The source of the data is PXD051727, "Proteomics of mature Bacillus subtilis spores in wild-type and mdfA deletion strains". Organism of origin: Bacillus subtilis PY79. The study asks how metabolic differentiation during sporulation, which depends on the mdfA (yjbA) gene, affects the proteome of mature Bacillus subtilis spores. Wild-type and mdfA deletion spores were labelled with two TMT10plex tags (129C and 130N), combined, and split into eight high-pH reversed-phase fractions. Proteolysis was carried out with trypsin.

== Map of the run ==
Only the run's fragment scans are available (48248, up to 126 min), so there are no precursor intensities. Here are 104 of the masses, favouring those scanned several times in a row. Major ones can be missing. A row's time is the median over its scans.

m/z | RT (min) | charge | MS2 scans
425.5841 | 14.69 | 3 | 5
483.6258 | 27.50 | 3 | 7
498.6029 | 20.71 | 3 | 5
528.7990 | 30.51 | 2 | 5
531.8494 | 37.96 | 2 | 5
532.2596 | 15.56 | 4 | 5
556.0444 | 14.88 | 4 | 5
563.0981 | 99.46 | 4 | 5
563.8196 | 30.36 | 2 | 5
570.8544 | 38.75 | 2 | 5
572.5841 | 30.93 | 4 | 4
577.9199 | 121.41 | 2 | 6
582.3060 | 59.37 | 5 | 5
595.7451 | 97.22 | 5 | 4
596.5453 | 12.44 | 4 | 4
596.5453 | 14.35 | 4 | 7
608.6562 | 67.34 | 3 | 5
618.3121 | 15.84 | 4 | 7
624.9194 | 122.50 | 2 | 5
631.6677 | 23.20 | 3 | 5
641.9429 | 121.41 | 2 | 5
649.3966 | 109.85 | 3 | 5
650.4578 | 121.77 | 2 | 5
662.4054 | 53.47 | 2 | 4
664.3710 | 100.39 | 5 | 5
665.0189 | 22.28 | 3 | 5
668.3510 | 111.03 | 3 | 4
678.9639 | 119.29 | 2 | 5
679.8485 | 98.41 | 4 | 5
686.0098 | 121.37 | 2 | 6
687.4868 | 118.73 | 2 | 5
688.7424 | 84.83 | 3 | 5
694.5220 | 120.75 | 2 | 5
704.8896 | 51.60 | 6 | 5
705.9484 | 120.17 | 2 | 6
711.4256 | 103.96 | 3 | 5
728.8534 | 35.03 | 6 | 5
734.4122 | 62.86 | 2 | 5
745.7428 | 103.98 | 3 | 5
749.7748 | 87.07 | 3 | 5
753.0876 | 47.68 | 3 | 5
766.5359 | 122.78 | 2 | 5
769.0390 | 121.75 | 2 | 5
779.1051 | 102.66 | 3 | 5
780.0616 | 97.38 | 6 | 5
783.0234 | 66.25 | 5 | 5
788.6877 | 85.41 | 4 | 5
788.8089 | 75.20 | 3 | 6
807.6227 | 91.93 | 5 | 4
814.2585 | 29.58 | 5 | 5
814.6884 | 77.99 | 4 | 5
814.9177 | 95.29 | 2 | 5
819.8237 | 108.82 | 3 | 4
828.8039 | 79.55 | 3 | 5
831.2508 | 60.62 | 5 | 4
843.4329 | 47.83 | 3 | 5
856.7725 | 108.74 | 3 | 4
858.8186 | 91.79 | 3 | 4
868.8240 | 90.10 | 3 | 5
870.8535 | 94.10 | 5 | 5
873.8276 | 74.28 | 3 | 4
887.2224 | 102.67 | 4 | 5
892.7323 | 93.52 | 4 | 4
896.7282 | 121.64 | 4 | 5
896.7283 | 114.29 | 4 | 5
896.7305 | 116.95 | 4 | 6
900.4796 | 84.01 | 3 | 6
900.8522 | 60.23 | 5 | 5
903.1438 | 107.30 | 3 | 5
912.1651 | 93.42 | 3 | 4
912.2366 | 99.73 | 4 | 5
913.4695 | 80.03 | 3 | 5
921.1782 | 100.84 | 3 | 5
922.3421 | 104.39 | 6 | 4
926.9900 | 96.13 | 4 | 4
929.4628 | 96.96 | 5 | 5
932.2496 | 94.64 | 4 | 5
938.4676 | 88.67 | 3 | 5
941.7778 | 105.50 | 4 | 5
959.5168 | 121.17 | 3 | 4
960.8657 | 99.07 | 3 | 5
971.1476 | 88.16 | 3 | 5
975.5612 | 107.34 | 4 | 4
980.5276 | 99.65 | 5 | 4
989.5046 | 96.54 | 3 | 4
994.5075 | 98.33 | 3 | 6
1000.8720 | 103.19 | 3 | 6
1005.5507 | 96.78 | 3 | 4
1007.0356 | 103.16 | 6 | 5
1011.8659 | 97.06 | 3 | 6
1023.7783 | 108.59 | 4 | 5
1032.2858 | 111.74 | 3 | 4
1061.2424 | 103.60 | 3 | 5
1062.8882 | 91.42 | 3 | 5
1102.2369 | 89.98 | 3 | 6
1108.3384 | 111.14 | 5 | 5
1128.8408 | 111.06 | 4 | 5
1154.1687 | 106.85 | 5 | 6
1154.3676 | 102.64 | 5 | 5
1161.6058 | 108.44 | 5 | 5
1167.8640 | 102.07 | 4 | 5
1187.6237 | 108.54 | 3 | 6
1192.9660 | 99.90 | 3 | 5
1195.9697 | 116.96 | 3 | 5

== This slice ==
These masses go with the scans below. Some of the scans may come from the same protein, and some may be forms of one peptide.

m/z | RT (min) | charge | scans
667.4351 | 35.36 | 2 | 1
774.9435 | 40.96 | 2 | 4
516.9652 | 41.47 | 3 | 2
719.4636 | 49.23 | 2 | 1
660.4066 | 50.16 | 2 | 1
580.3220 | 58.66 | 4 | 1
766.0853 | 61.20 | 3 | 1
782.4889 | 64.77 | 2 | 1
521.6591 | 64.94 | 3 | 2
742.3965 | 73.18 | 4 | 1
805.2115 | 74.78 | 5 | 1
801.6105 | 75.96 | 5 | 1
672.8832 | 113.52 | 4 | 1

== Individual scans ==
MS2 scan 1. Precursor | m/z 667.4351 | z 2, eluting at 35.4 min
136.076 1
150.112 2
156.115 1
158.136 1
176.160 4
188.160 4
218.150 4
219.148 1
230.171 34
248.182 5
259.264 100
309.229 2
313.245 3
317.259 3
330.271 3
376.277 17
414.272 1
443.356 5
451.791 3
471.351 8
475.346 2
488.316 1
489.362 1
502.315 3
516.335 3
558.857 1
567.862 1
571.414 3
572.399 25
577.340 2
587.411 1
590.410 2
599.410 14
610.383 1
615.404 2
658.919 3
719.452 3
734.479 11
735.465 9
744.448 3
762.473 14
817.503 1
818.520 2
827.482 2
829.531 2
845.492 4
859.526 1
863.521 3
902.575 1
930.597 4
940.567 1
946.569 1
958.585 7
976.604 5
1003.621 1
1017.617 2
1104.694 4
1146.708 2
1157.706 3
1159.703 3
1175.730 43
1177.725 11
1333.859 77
Putative peptide: K[TMT6plex]LQYPVK[TMT6plex], probability 0.90
Peak labels: 136.076 is Imm-Y; 230.171 is intact tag; 330.271 is a1; 376.277 is y1; 443.356 is a2; 471.351 is b2; 475.346 is y2; 571.414 is a3; 572.399 is y3; 599.410 is b3; 658.919 is prec-NH3²⁺; 734.479 is a4; 735.465 is y4; 762.473 is b4; 859.526 is b5; 863.521 is y5; 976.604 is y6; 1333.859 is prec

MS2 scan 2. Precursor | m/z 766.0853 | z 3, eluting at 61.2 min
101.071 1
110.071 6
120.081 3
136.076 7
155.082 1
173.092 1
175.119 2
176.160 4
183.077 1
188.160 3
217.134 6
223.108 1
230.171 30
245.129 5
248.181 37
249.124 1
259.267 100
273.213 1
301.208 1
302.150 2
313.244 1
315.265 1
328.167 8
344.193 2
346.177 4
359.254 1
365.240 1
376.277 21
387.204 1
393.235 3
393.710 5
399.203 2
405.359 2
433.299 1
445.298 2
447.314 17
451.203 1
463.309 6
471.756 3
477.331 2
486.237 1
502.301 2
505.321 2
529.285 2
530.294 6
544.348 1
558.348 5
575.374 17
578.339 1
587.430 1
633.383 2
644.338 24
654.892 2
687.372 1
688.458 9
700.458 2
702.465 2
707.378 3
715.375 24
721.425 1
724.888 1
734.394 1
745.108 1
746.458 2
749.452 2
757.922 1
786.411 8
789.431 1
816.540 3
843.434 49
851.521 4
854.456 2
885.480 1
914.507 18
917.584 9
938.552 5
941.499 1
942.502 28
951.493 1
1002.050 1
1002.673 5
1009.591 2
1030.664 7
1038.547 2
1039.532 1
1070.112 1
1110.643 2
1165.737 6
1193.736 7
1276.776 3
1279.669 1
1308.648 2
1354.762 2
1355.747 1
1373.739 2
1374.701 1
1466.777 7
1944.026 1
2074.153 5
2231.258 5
Putative peptide: [TMT6plex]-YHNAAGVPFTASYIQAK[TMT6plex], probability 0.99
Peak labels: 101.071 is Imm-Q; 110.071 is Imm-H; 120.081 is Imm-F; 136.076 is Imm-Y; 155.082 is int. TA-H2O; 173.092 is int. TA; 217.134 is int. PF-CO; 230.171 is intact tag; 245.129 is int. PF; 249.124 is int. FT; 328.167 is int. PFT-H2O; 346.177 is int. PFT; 359.254 is y1-NH3; 365.240 is a1; 376.277 is y1; 393.235 is b1; 393.710 is b5²⁺; 447.314 is y2; 471.756 is b7²⁺; 502.301 is a2; 530.294 is b2; 558.348 is y3-NH3; 575.374 is y3; 644.338 is b3; 688.458 is y4; 715.375 is b4; 786.411 is b5; 843.434 is b6; 851.521 is y5; 914.507 is a7; 938.552 is y6; 942.502 is b7; 1009.591 is y7; 1110.643 is y8; 1354.762 is y10

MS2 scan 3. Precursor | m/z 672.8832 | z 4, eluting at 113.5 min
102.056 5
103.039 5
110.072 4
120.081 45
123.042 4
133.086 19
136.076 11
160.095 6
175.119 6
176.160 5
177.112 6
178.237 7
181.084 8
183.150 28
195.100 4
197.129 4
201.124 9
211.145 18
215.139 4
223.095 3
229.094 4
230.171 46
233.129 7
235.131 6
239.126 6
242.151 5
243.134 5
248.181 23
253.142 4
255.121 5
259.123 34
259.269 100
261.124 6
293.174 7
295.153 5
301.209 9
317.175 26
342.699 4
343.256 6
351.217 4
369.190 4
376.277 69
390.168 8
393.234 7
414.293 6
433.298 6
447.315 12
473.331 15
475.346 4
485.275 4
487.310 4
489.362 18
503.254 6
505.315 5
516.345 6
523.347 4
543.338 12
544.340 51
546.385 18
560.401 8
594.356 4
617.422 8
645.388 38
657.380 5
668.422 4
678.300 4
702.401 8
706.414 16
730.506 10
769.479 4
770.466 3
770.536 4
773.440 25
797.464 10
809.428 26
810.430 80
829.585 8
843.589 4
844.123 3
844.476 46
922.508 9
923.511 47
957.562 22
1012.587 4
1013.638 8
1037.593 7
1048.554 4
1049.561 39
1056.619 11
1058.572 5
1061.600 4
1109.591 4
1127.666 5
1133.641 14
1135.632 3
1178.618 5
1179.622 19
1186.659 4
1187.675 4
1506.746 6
Putative peptide: [TMT6plex]-GLGSSAAAIVAAIELADELC[Carbamidomethyl]GLK[TMT6plex] picked at isotope +1, probability 0.98
Peak labels: 102.056 is Imm-E; 230.171 is intact tag; 242.151 is int. VAA; 376.277 is y1; 489.362 is y2; 546.385 is y3; 702.401 is b6; 706.414 is y4; 773.440 is b7; 844.476 is b8; 957.562 is b9; 1127.666 is b11

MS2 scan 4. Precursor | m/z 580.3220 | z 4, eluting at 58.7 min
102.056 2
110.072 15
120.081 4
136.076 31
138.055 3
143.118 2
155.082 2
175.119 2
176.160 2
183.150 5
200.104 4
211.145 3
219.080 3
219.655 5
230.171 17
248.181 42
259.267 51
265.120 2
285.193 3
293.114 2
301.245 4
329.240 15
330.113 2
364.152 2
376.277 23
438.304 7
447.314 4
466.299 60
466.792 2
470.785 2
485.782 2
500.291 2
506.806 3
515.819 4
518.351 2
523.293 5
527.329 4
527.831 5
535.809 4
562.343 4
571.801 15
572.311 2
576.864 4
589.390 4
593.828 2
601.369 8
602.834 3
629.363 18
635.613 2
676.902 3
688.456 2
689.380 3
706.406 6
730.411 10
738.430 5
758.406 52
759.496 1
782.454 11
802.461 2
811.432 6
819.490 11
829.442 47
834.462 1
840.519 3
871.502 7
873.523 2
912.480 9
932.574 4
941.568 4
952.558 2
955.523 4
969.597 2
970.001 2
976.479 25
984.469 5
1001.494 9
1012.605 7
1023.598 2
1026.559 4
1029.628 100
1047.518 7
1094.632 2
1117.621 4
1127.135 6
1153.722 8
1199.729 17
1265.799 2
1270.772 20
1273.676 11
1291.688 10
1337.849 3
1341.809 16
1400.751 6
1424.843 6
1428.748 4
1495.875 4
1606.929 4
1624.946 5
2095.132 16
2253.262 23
Putative peptide: [TMT6plex]-RIAADDVFSSHMAVAAAK[TMT6plex], probability 0.90
Peak labels: 110.072 is Imm-H; 120.081 is Imm-F; 230.171 is intact tag; 376.277 is y1; 447.314 is y2; 485.782 is b7²⁺; 518.351 is y3; 589.390 is y4; 593.828 is b9-H2O²⁺; 602.834 is b9²⁺; 688.456 is y5; 759.496 is y6; 1117.621 is b8; 1273.676 is b10-H2O; 1291.688 is b10; 1400.751 is a11; 1428.748 is b11

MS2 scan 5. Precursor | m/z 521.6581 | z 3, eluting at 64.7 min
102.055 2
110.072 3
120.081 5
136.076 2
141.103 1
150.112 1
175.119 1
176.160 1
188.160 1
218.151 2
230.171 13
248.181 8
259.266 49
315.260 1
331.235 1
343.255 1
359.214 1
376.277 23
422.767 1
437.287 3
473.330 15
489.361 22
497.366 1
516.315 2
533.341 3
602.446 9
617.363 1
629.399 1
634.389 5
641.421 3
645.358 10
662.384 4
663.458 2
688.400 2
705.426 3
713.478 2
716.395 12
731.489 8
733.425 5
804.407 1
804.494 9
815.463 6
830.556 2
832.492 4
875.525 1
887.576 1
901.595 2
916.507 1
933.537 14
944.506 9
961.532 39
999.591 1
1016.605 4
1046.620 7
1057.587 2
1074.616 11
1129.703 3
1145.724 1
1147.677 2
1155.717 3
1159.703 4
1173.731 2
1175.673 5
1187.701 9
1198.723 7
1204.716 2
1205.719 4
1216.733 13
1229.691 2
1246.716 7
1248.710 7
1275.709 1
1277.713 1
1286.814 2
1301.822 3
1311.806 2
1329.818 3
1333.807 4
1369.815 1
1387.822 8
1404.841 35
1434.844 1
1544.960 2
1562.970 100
Putative peptide: [TMT6plex]-FREAVEILK[TMT6plex], probability 0.99
Peak labels: 102.055 is Imm-E; 120.081 is Imm-F; 230.171 is intact tag; 376.277 is y1; 489.361 is y2; 516.315 is b2-NH3; 533.341 is b2; 602.446 is y3; 634.389 is a3; 645.358 is b3-NH3; 662.384 is b3; 705.426 is a4; 713.478 is y4-H2O; 716.395 is b4-NH3; 731.489 is y4; 733.425 is b4; 804.494 is a5; 815.463 is b5-NH3; 830.556 is y5; 832.492 is b5; 901.595 is y6; 933.537 is a6; 944.506 is b6-NH3; 961.532 is b6; 1046.620 is a7; 1057.587 is b7-NH3; 1074.616 is b7; 1159.703 is a8; 1187.701 is b8; 1562.970 is prec

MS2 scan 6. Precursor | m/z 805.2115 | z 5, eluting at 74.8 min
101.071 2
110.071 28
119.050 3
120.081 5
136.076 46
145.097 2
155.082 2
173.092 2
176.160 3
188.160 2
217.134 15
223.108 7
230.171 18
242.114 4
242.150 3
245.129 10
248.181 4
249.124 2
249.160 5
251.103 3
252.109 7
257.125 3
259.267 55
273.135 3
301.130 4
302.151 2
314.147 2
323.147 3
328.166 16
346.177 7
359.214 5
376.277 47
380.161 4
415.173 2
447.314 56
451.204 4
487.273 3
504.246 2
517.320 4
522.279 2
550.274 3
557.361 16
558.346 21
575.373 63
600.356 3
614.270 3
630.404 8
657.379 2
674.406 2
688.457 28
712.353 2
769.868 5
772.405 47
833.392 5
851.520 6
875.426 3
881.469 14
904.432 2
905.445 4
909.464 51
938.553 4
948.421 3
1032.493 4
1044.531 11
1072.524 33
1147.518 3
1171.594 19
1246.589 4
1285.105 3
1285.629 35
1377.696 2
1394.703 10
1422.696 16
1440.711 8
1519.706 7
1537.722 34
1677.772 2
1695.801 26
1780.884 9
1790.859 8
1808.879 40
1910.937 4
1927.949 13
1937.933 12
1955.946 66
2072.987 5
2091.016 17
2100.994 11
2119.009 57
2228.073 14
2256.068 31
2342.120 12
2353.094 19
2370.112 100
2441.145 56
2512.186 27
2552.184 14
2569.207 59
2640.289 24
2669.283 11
Relative to scan 2, this peptide measures about 1725.79 Da heavier. Recurring here: that scan's y1, y2, y3, y4, y5 and y6. Moved by the same mass: that scan's b1 to 2119.009 (b17 here), b2 to 2256.068 (b18 here), b3 to 2370.112 (b19 here), b4 to 2441.145 (b20 here), b5 to 2512.186 (b21 here).
Putative peptide: [TMT6plex]-EAGLGDHYVNHDSALFYHNAAGVPFTASYIQAK[TMT6plex], probability 0.99
Peak labels: 101.071 is Imm-Q; 110.071 is Imm-H; 120.081 is Imm-F; 136.076 is Imm-Y; 145.097 is int. TA-CO; 155.082 is int. TA-H2O; 173.092 is int. TA; 217.134 is int. PF-CO; 223.108 is int. SY-CO; 230.171 is intact tag; 242.150 is int. IQ; 245.129 is int. PF; 249.124 is int. FT; 251.103 is int. SY; 252.109 is int. NH; 257.125 is int. NAA; 273.135 is int. HY-CO; 301.130 is int. HY; 314.147 is int. NAAG; 323.147 is int. HNA; 328.166 is int. PFT-H2O; 346.177 is int. PFT; 359.214 is b1; 376.277 is y1; 415.173 is int. YHN; 447.314 is y2; 487.273 is b3; 504.246 is int. PFTAS; 557.361 is y3-H2O; 558.346 is y3-NH3; 575.373 is y3; 600.356 is b4; 657.379 is b5; 688.457 is y4; 772.405 is b6; 851.520 is y5; 881.469 is a7; 909.464 is b7; 938.553 is y6; 1044.531 is a8; 1072.524 is b8; 1171.594 is b9; 1285.105 is b22²⁺; 1285.629 is b10; 1394.703 is a11; 1422.696 is b11; 1519.706 is b12-H2O; 1537.722 is b12; 1677.772 is b14-H2O; 1695.801 is b14; 1780.884 is a15; 1790.859 is b15-H2O; 1808.879 is b15; 1927.949 is a16; 1937.933 is b16-H2O; 1955.946 is b16; 2091.016 is a17; 2100.994 is b17-H2O; 2119.009 is b17; 2228.073 is a18; 2256.068 is b18; 2342.120 is a19; 2353.094 is b19-NH3; 2370.112 is b19; 2441.145 is b20; 2512.186 is b21; 2552.184 is b22-NH3; 2569.207 is b22

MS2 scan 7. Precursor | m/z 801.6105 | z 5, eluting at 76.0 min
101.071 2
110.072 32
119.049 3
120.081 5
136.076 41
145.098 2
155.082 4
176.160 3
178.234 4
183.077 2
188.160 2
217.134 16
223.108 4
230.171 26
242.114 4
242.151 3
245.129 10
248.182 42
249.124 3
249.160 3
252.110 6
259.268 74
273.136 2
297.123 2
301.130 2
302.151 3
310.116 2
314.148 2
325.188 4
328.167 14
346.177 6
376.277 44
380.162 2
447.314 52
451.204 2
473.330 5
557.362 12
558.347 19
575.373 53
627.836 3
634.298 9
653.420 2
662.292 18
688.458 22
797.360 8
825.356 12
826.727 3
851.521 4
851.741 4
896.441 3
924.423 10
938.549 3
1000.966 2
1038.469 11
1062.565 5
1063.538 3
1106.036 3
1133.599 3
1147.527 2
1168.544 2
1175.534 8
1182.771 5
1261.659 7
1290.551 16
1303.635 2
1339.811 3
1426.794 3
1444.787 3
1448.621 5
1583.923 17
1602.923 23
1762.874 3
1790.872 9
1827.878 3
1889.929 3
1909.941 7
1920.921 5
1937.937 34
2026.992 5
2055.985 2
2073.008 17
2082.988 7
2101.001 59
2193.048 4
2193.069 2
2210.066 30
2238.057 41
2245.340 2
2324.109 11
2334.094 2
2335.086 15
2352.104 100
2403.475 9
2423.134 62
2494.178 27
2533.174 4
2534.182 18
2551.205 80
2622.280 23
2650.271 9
Putative peptide: [TMT6plex]-EAGLGDHYVNHDS[Dehydrated]ALFYHNAAGVPFTASYIQAK[TMT6plex], probability 0.20; [TMT6plex]-E[Dehydrated]AGLGDHYVNHDSALFYHNAAGVPFTASYIQAK[TMT6plex], probability 0.10
Localization is not certain.
Peak labels (first sequence): 101.071 is Imm-Q; 110.072 is Imm-H; 120.081 is Imm-F; 136.076 is Imm-Y; 217.134 is int. PF-CO; 230.171 is intact tag; 242.151 is int. IQ; 245.129 is int. PF; 249.124 is int. FT; 252.110 is int. NH; 273.136 is int. HY-CO; 301.130 is int. HY; 310.116 is int. GDH; 314.148 is int. NAAG; 325.188 is int. AGVP; 328.167 is int. PFT-H2O; 346.177 is int. PFT; 376.277 is y1; 447.314 is y2; 557.362 is y3-H2O; 558.347 is y3-NH3; 575.373 is y3; 688.458 is y4; 851.521 is y5; 938.549 is y6; 1762.874 is a15; 1790.872 is b15; 1909.941 is a16; 1920.921 is b16-NH3; 1937.937 is b16; 2073.008 is a17; 2082.988 is b17-H2O; 2101.001 is b17; 2210.066 is a18; 2238.057 is b18; 2324.109 is a19; 2334.094 is b19-H2O; 2335.086 is b19-NH3; 2352.104 is b19; 2423.134 is b20; 2494.178 is b21; 2533.174 is b22-H2O; 2534.182 is b22-NH3; 2551.205 is b22; 2622.280 is a23; 2650.271 is b23

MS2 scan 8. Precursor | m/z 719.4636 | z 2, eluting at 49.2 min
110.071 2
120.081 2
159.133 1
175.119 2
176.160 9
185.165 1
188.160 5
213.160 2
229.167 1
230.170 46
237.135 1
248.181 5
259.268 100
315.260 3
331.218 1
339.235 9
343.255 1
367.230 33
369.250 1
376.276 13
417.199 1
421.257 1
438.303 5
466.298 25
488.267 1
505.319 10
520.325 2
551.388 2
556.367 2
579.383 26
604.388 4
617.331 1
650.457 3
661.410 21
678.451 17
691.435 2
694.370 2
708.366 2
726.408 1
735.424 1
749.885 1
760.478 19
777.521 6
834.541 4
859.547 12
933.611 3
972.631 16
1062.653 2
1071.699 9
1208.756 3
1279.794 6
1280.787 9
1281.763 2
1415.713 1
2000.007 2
Putative peptide: [TMT6plex]-HVLVVGVEK[TMT6plex], probability 0.99
Peak labels: 110.071 is Imm-H; 185.165 is int. VL-CO; 213.160 is int. VL; 230.170 is intact tag; 339.235 is a1; 367.230 is b1; 369.250 is int. LVVG; 376.276 is y1; 438.303 is a2; 466.298 is b2; 505.319 is y2; 551.388 is a3; 579.383 is b3; 604.388 is y3; 650.457 is a4; 661.410 is y4; 678.451 is b4; 760.478 is y5; 777.521 is b5; 834.541 is b6; 859.547 is y6; 933.611 is b7; 972.631 is y7; 1062.653 is b8; 1071.699 is y8

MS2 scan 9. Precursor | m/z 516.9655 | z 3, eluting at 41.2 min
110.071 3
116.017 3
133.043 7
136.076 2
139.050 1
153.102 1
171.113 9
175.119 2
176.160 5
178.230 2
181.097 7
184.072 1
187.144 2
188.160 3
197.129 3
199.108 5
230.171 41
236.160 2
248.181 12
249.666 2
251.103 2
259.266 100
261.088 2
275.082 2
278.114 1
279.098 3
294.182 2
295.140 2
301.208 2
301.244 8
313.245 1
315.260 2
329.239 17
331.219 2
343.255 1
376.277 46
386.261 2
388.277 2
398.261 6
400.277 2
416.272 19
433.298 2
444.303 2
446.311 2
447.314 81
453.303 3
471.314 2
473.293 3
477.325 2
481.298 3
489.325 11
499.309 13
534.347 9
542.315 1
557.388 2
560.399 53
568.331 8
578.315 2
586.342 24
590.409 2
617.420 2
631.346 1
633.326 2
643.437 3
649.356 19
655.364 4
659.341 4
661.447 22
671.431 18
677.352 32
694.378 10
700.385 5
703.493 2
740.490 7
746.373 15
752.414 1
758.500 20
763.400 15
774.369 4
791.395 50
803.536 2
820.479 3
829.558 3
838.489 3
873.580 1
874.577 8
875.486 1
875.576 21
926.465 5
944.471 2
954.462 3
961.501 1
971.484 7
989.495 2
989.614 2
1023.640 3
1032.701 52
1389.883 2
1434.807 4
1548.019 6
Putative peptide: [TMT6plex]-VSTC[Carbamidomethyl]NPTLAK[TMT6plex], probability 0.99
Peak labels: 133.043 is Imm-C(cam); 171.113 is int. PT-CO; 181.097 is int. PT-H2O; 199.108 is int. PT; 230.171 is intact tag; 275.082 is int. C[Carbamidomethyl]N; 301.244 is a1; 329.239 is b1; 376.277 is y1; 388.277 is a2; 398.261 is b2-H2O; 416.272 is b2; 447.314 is y2; 489.325 is a3; 499.309 is b3-H2O; 560.399 is y3; 643.437 is y4-H2O; 649.356 is a4; 659.341 is b4-H2O; 661.447 is y4; 677.352 is b4; 740.490 is y5-H2O; 758.500 is y5; 763.400 is a5; 774.369 is b5-NH3; 791.395 is b5; 961.501 is a7; 971.484 is b7-H2O; 989.495 is b7

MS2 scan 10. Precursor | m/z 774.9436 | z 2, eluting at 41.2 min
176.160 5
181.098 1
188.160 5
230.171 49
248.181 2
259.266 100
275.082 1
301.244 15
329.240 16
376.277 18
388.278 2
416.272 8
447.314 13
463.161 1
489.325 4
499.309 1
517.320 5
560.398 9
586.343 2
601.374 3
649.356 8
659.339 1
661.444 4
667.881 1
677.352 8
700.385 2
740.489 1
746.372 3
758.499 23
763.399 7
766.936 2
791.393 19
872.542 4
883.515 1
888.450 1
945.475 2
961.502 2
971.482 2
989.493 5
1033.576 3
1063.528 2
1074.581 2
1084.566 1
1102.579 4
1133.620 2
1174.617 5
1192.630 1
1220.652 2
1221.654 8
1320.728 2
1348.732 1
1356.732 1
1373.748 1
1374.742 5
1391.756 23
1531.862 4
The same neutral mass as scan 9, at another charge and at about the same time. The peaks in common include that scan's b4, b5, b7, y1, y2, y3, y4 and y5.
Putative peptide: [TMT6plex]-VSTC[Carbamidomethyl]NPTLAK[TMT6plex], probability 0.99
Peak labels: 230.171 is intact tag; 275.082 is int. C[Carbamidomethyl]N; 301.244 is a1; 329.240 is b1; 376.277 is y1; 388.278 is a2; 416.272 is b2; 447.314 is y2; 463.161 is int. STC[Carbamidomethyl]N; 489.325 is a3; 499.309 is b3-H2O; 517.320 is b3; 560.398 is y3; 649.356 is a4; 659.339 is b4-H2O; 661.444 is y4; 677.352 is b4; 740.489 is y5-H2O; 758.499 is y5; 763.399 is a5; 791.393 is b5; 872.542 is y6; 888.450 is b6; 961.502 is a7; 971.482 is b7-H2O; 989.493 is b7; 1074.581 is a8; 1084.566 is b8-H2O; 1102.579 is b8; 1133.620 is y8; 1220.652 is y9

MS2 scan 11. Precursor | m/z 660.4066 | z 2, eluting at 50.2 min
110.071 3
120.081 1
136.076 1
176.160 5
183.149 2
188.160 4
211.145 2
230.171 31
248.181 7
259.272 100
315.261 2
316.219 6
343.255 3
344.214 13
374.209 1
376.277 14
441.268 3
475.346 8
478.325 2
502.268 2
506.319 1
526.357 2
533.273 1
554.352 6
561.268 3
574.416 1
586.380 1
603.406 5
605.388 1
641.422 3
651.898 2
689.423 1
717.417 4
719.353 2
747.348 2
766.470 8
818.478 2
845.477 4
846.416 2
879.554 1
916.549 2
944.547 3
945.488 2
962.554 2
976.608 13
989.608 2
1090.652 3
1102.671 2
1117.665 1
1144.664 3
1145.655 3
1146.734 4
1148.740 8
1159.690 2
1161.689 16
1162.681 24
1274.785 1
Putative peptide: [TMT6plex]-NPLYQVK[TMT6plex], probability 0.99
Peak labels: 136.076 is Imm-Y; 230.171 is intact tag; 316.219 is a1; 344.214 is b1; 374.209 is int. PLY; 376.277 is y1; 441.268 is b2; 475.346 is y2; 502.268 is int. PLYQ; 526.357 is a3; 554.352 is b3; 586.380 is y3-NH3; 603.406 is y3; 651.898 is prec-NH3²⁺; 689.423 is a4; 717.417 is b4; 766.470 is y4; 845.477 is b5; 879.554 is y5; 916.549 is a6; 944.547 is b6; 976.608 is y6

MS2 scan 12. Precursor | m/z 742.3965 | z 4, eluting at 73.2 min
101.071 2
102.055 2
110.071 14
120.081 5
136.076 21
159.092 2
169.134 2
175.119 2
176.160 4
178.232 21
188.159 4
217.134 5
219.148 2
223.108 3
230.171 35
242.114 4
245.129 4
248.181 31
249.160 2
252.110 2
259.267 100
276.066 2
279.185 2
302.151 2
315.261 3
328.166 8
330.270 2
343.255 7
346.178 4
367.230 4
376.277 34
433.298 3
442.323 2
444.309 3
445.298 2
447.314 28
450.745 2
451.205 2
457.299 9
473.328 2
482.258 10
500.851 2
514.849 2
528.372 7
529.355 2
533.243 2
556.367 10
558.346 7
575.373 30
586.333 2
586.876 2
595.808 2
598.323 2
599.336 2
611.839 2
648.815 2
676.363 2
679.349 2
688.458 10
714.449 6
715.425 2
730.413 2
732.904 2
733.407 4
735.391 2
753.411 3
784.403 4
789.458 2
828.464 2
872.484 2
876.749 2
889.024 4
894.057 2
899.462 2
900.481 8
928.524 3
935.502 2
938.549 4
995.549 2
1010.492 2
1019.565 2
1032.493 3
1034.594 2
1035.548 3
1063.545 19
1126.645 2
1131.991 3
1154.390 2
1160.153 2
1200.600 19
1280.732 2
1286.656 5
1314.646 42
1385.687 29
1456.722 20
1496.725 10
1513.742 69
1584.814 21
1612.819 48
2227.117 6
Against scan 2, the neutral mass is about 670.32 Da heavier. Shared peaks include scan 2's y1, y2, y3, y4 and y6. Shifted by that mass: that scan's b1 to 1063.545 (b7 here), b2 to 1200.600 (b8 here), b3 to 1314.646 (b9 here), b4 to 1385.687 (b10 here), b5 to 1456.722 (b11 here).
Putative peptide: [TMT6plex]-HDSALFYHNAAGVPFTASYIQAK[TMT6plex], probability 0.99
Peak labels: 101.071 is Imm-Q; 110.071 is Imm-H; 120.081 is Imm-F; 136.076 is Imm-Y; 217.134 is int. PF-CO; 230.171 is intact tag; 245.129 is int. PF; 252.110 is int. HN; 328.166 is int. PFT-H2O; 346.178 is int. PFT; 367.230 is b1; 376.277 is y1; 447.314 is y2; 450.745 is b6²⁺; 482.258 is b2; 558.346 is y3-NH3; 575.373 is y3; 648.815 is b9-H2O²⁺; 688.458 is y4; 753.411 is b5; 872.484 is a6; 900.481 is b6; 938.549 is y6; 1035.548 is a7; 1063.545 is b7; 1200.600 is b8; 1286.656 is a9; 1314.646 is b9; 1385.687 is b10; 1456.722 is b11; 1496.725 is b12-NH3; 1513.742 is b12; 1584.814 is a13; 1612.819 is b13

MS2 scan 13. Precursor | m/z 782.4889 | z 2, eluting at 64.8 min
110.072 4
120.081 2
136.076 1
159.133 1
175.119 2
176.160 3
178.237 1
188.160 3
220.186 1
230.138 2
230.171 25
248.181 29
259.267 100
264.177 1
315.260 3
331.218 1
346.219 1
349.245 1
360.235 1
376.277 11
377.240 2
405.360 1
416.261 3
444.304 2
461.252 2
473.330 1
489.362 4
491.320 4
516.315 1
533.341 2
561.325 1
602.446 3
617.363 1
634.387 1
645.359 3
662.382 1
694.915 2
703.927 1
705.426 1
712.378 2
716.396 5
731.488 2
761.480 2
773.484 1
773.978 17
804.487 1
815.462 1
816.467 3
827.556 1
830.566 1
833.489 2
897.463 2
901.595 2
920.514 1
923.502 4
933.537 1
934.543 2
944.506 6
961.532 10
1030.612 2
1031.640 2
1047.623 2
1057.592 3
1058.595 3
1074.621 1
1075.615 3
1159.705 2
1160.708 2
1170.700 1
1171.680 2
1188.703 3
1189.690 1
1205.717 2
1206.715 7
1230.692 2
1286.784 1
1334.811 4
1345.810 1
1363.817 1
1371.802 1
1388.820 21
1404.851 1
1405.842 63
Putative peptide: [TMT6plex]-FREAVEILK[TMT6plex] picked at isotope +1, probability 0.90
Peak labels: 120.081 is Imm-F; 230.171 is intact tag; 349.245 is a1; 376.277 is y1; 377.240 is b1; 489.362 is y2; 516.315 is b2-NH3; 533.341 is b2; 602.446 is y3; 634.387 is a3; 645.359 is b3-NH3; 662.382 is b3; 716.396 is b4-NH3; 731.488 is y4; 773.484 is prec-NH3²⁺; 815.462 is b5-NH3; 816.467 is b5-NH3 13C; 901.595 is y6; 933.537 is a6; 934.543 is a6 13C; 944.506 is b6-NH3; 961.532 is b6; 1057.592 is b7-NH3; 1058.595 is b7-NH3 13C; 1074.621 is b7

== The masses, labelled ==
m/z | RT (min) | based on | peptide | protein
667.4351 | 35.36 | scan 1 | K[TMT6plex]LQYPVK[TMT6plex] | cotJC
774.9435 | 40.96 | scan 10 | [TMT6plex]-VSTC[Carbamidomethyl]NPTLAK[TMT6plex] | cotJC
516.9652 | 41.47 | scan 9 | [TMT6plex]-VSTC[Carbamidomethyl]NPTLAK[TMT6plex] | cotJC
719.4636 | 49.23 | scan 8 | [TMT6plex]-HVLVVGVEK[TMT6plex] | fabHA
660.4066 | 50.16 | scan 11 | [TMT6plex]-NPLYQVK[TMT6plex] | thrB
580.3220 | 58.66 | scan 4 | [TMT6plex]-RIAADDVFSSHMAVAAAK[TMT6plex] | fabHA
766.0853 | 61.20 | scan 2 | [TMT6plex]-YHNAAGVPFTASYIQAK[TMT6plex] | cotJC
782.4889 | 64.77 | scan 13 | [TMT6plex]-FREAVEILK[TMT6plex] picked at isotope +1 | cotJC
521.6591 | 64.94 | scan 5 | [TMT6plex]-FREAVEILK[TMT6plex] | cotJC
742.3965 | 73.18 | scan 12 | [TMT6plex]-HDSALFYHNAAGVPFTASYIQAK[TMT6plex] | cotJC
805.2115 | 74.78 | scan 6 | [TMT6plex]-EAGLGDHYVNHDSALFYHNAAGVPFTASYIQAK[TMT6plex] | cotJC
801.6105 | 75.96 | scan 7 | [TMT6plex]-EAGLGDHYVNHDS[Dehydrated]ALFYHNAAGVPFTASYIQAK[TMT6plex] (only a guess) | cotJC, if the peptide is right
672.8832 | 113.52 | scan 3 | [TMT6plex]-GLGSSAAAIVAAIELADELC[Carbamidomethyl]GLK[TMT6plex] picked at isotope +1 | thrB

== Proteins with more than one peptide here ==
- Scans 1, 2, 5, 6, 9, 10, 12 and 13: 6 peptides of Protein CotJC (cotJC, Q45538). These scans cover residues 7-23, 89-121 and 172-180 of its 189 residues. Scan 7 may belong here too.
- Scans 3 and 11: 2 peptides of Homoserine kinase (thrB, P04948). These scans cover residues 95-117 and 301-307 of its 309 residues.
- Scans 4 and 8: 2 peptides of Beta-ketoacyl-[acyl-carrier-protein] synthase III 1 (fabHA, O34746). These scans cover residues 43-60 and 133-141 of its 312 residues.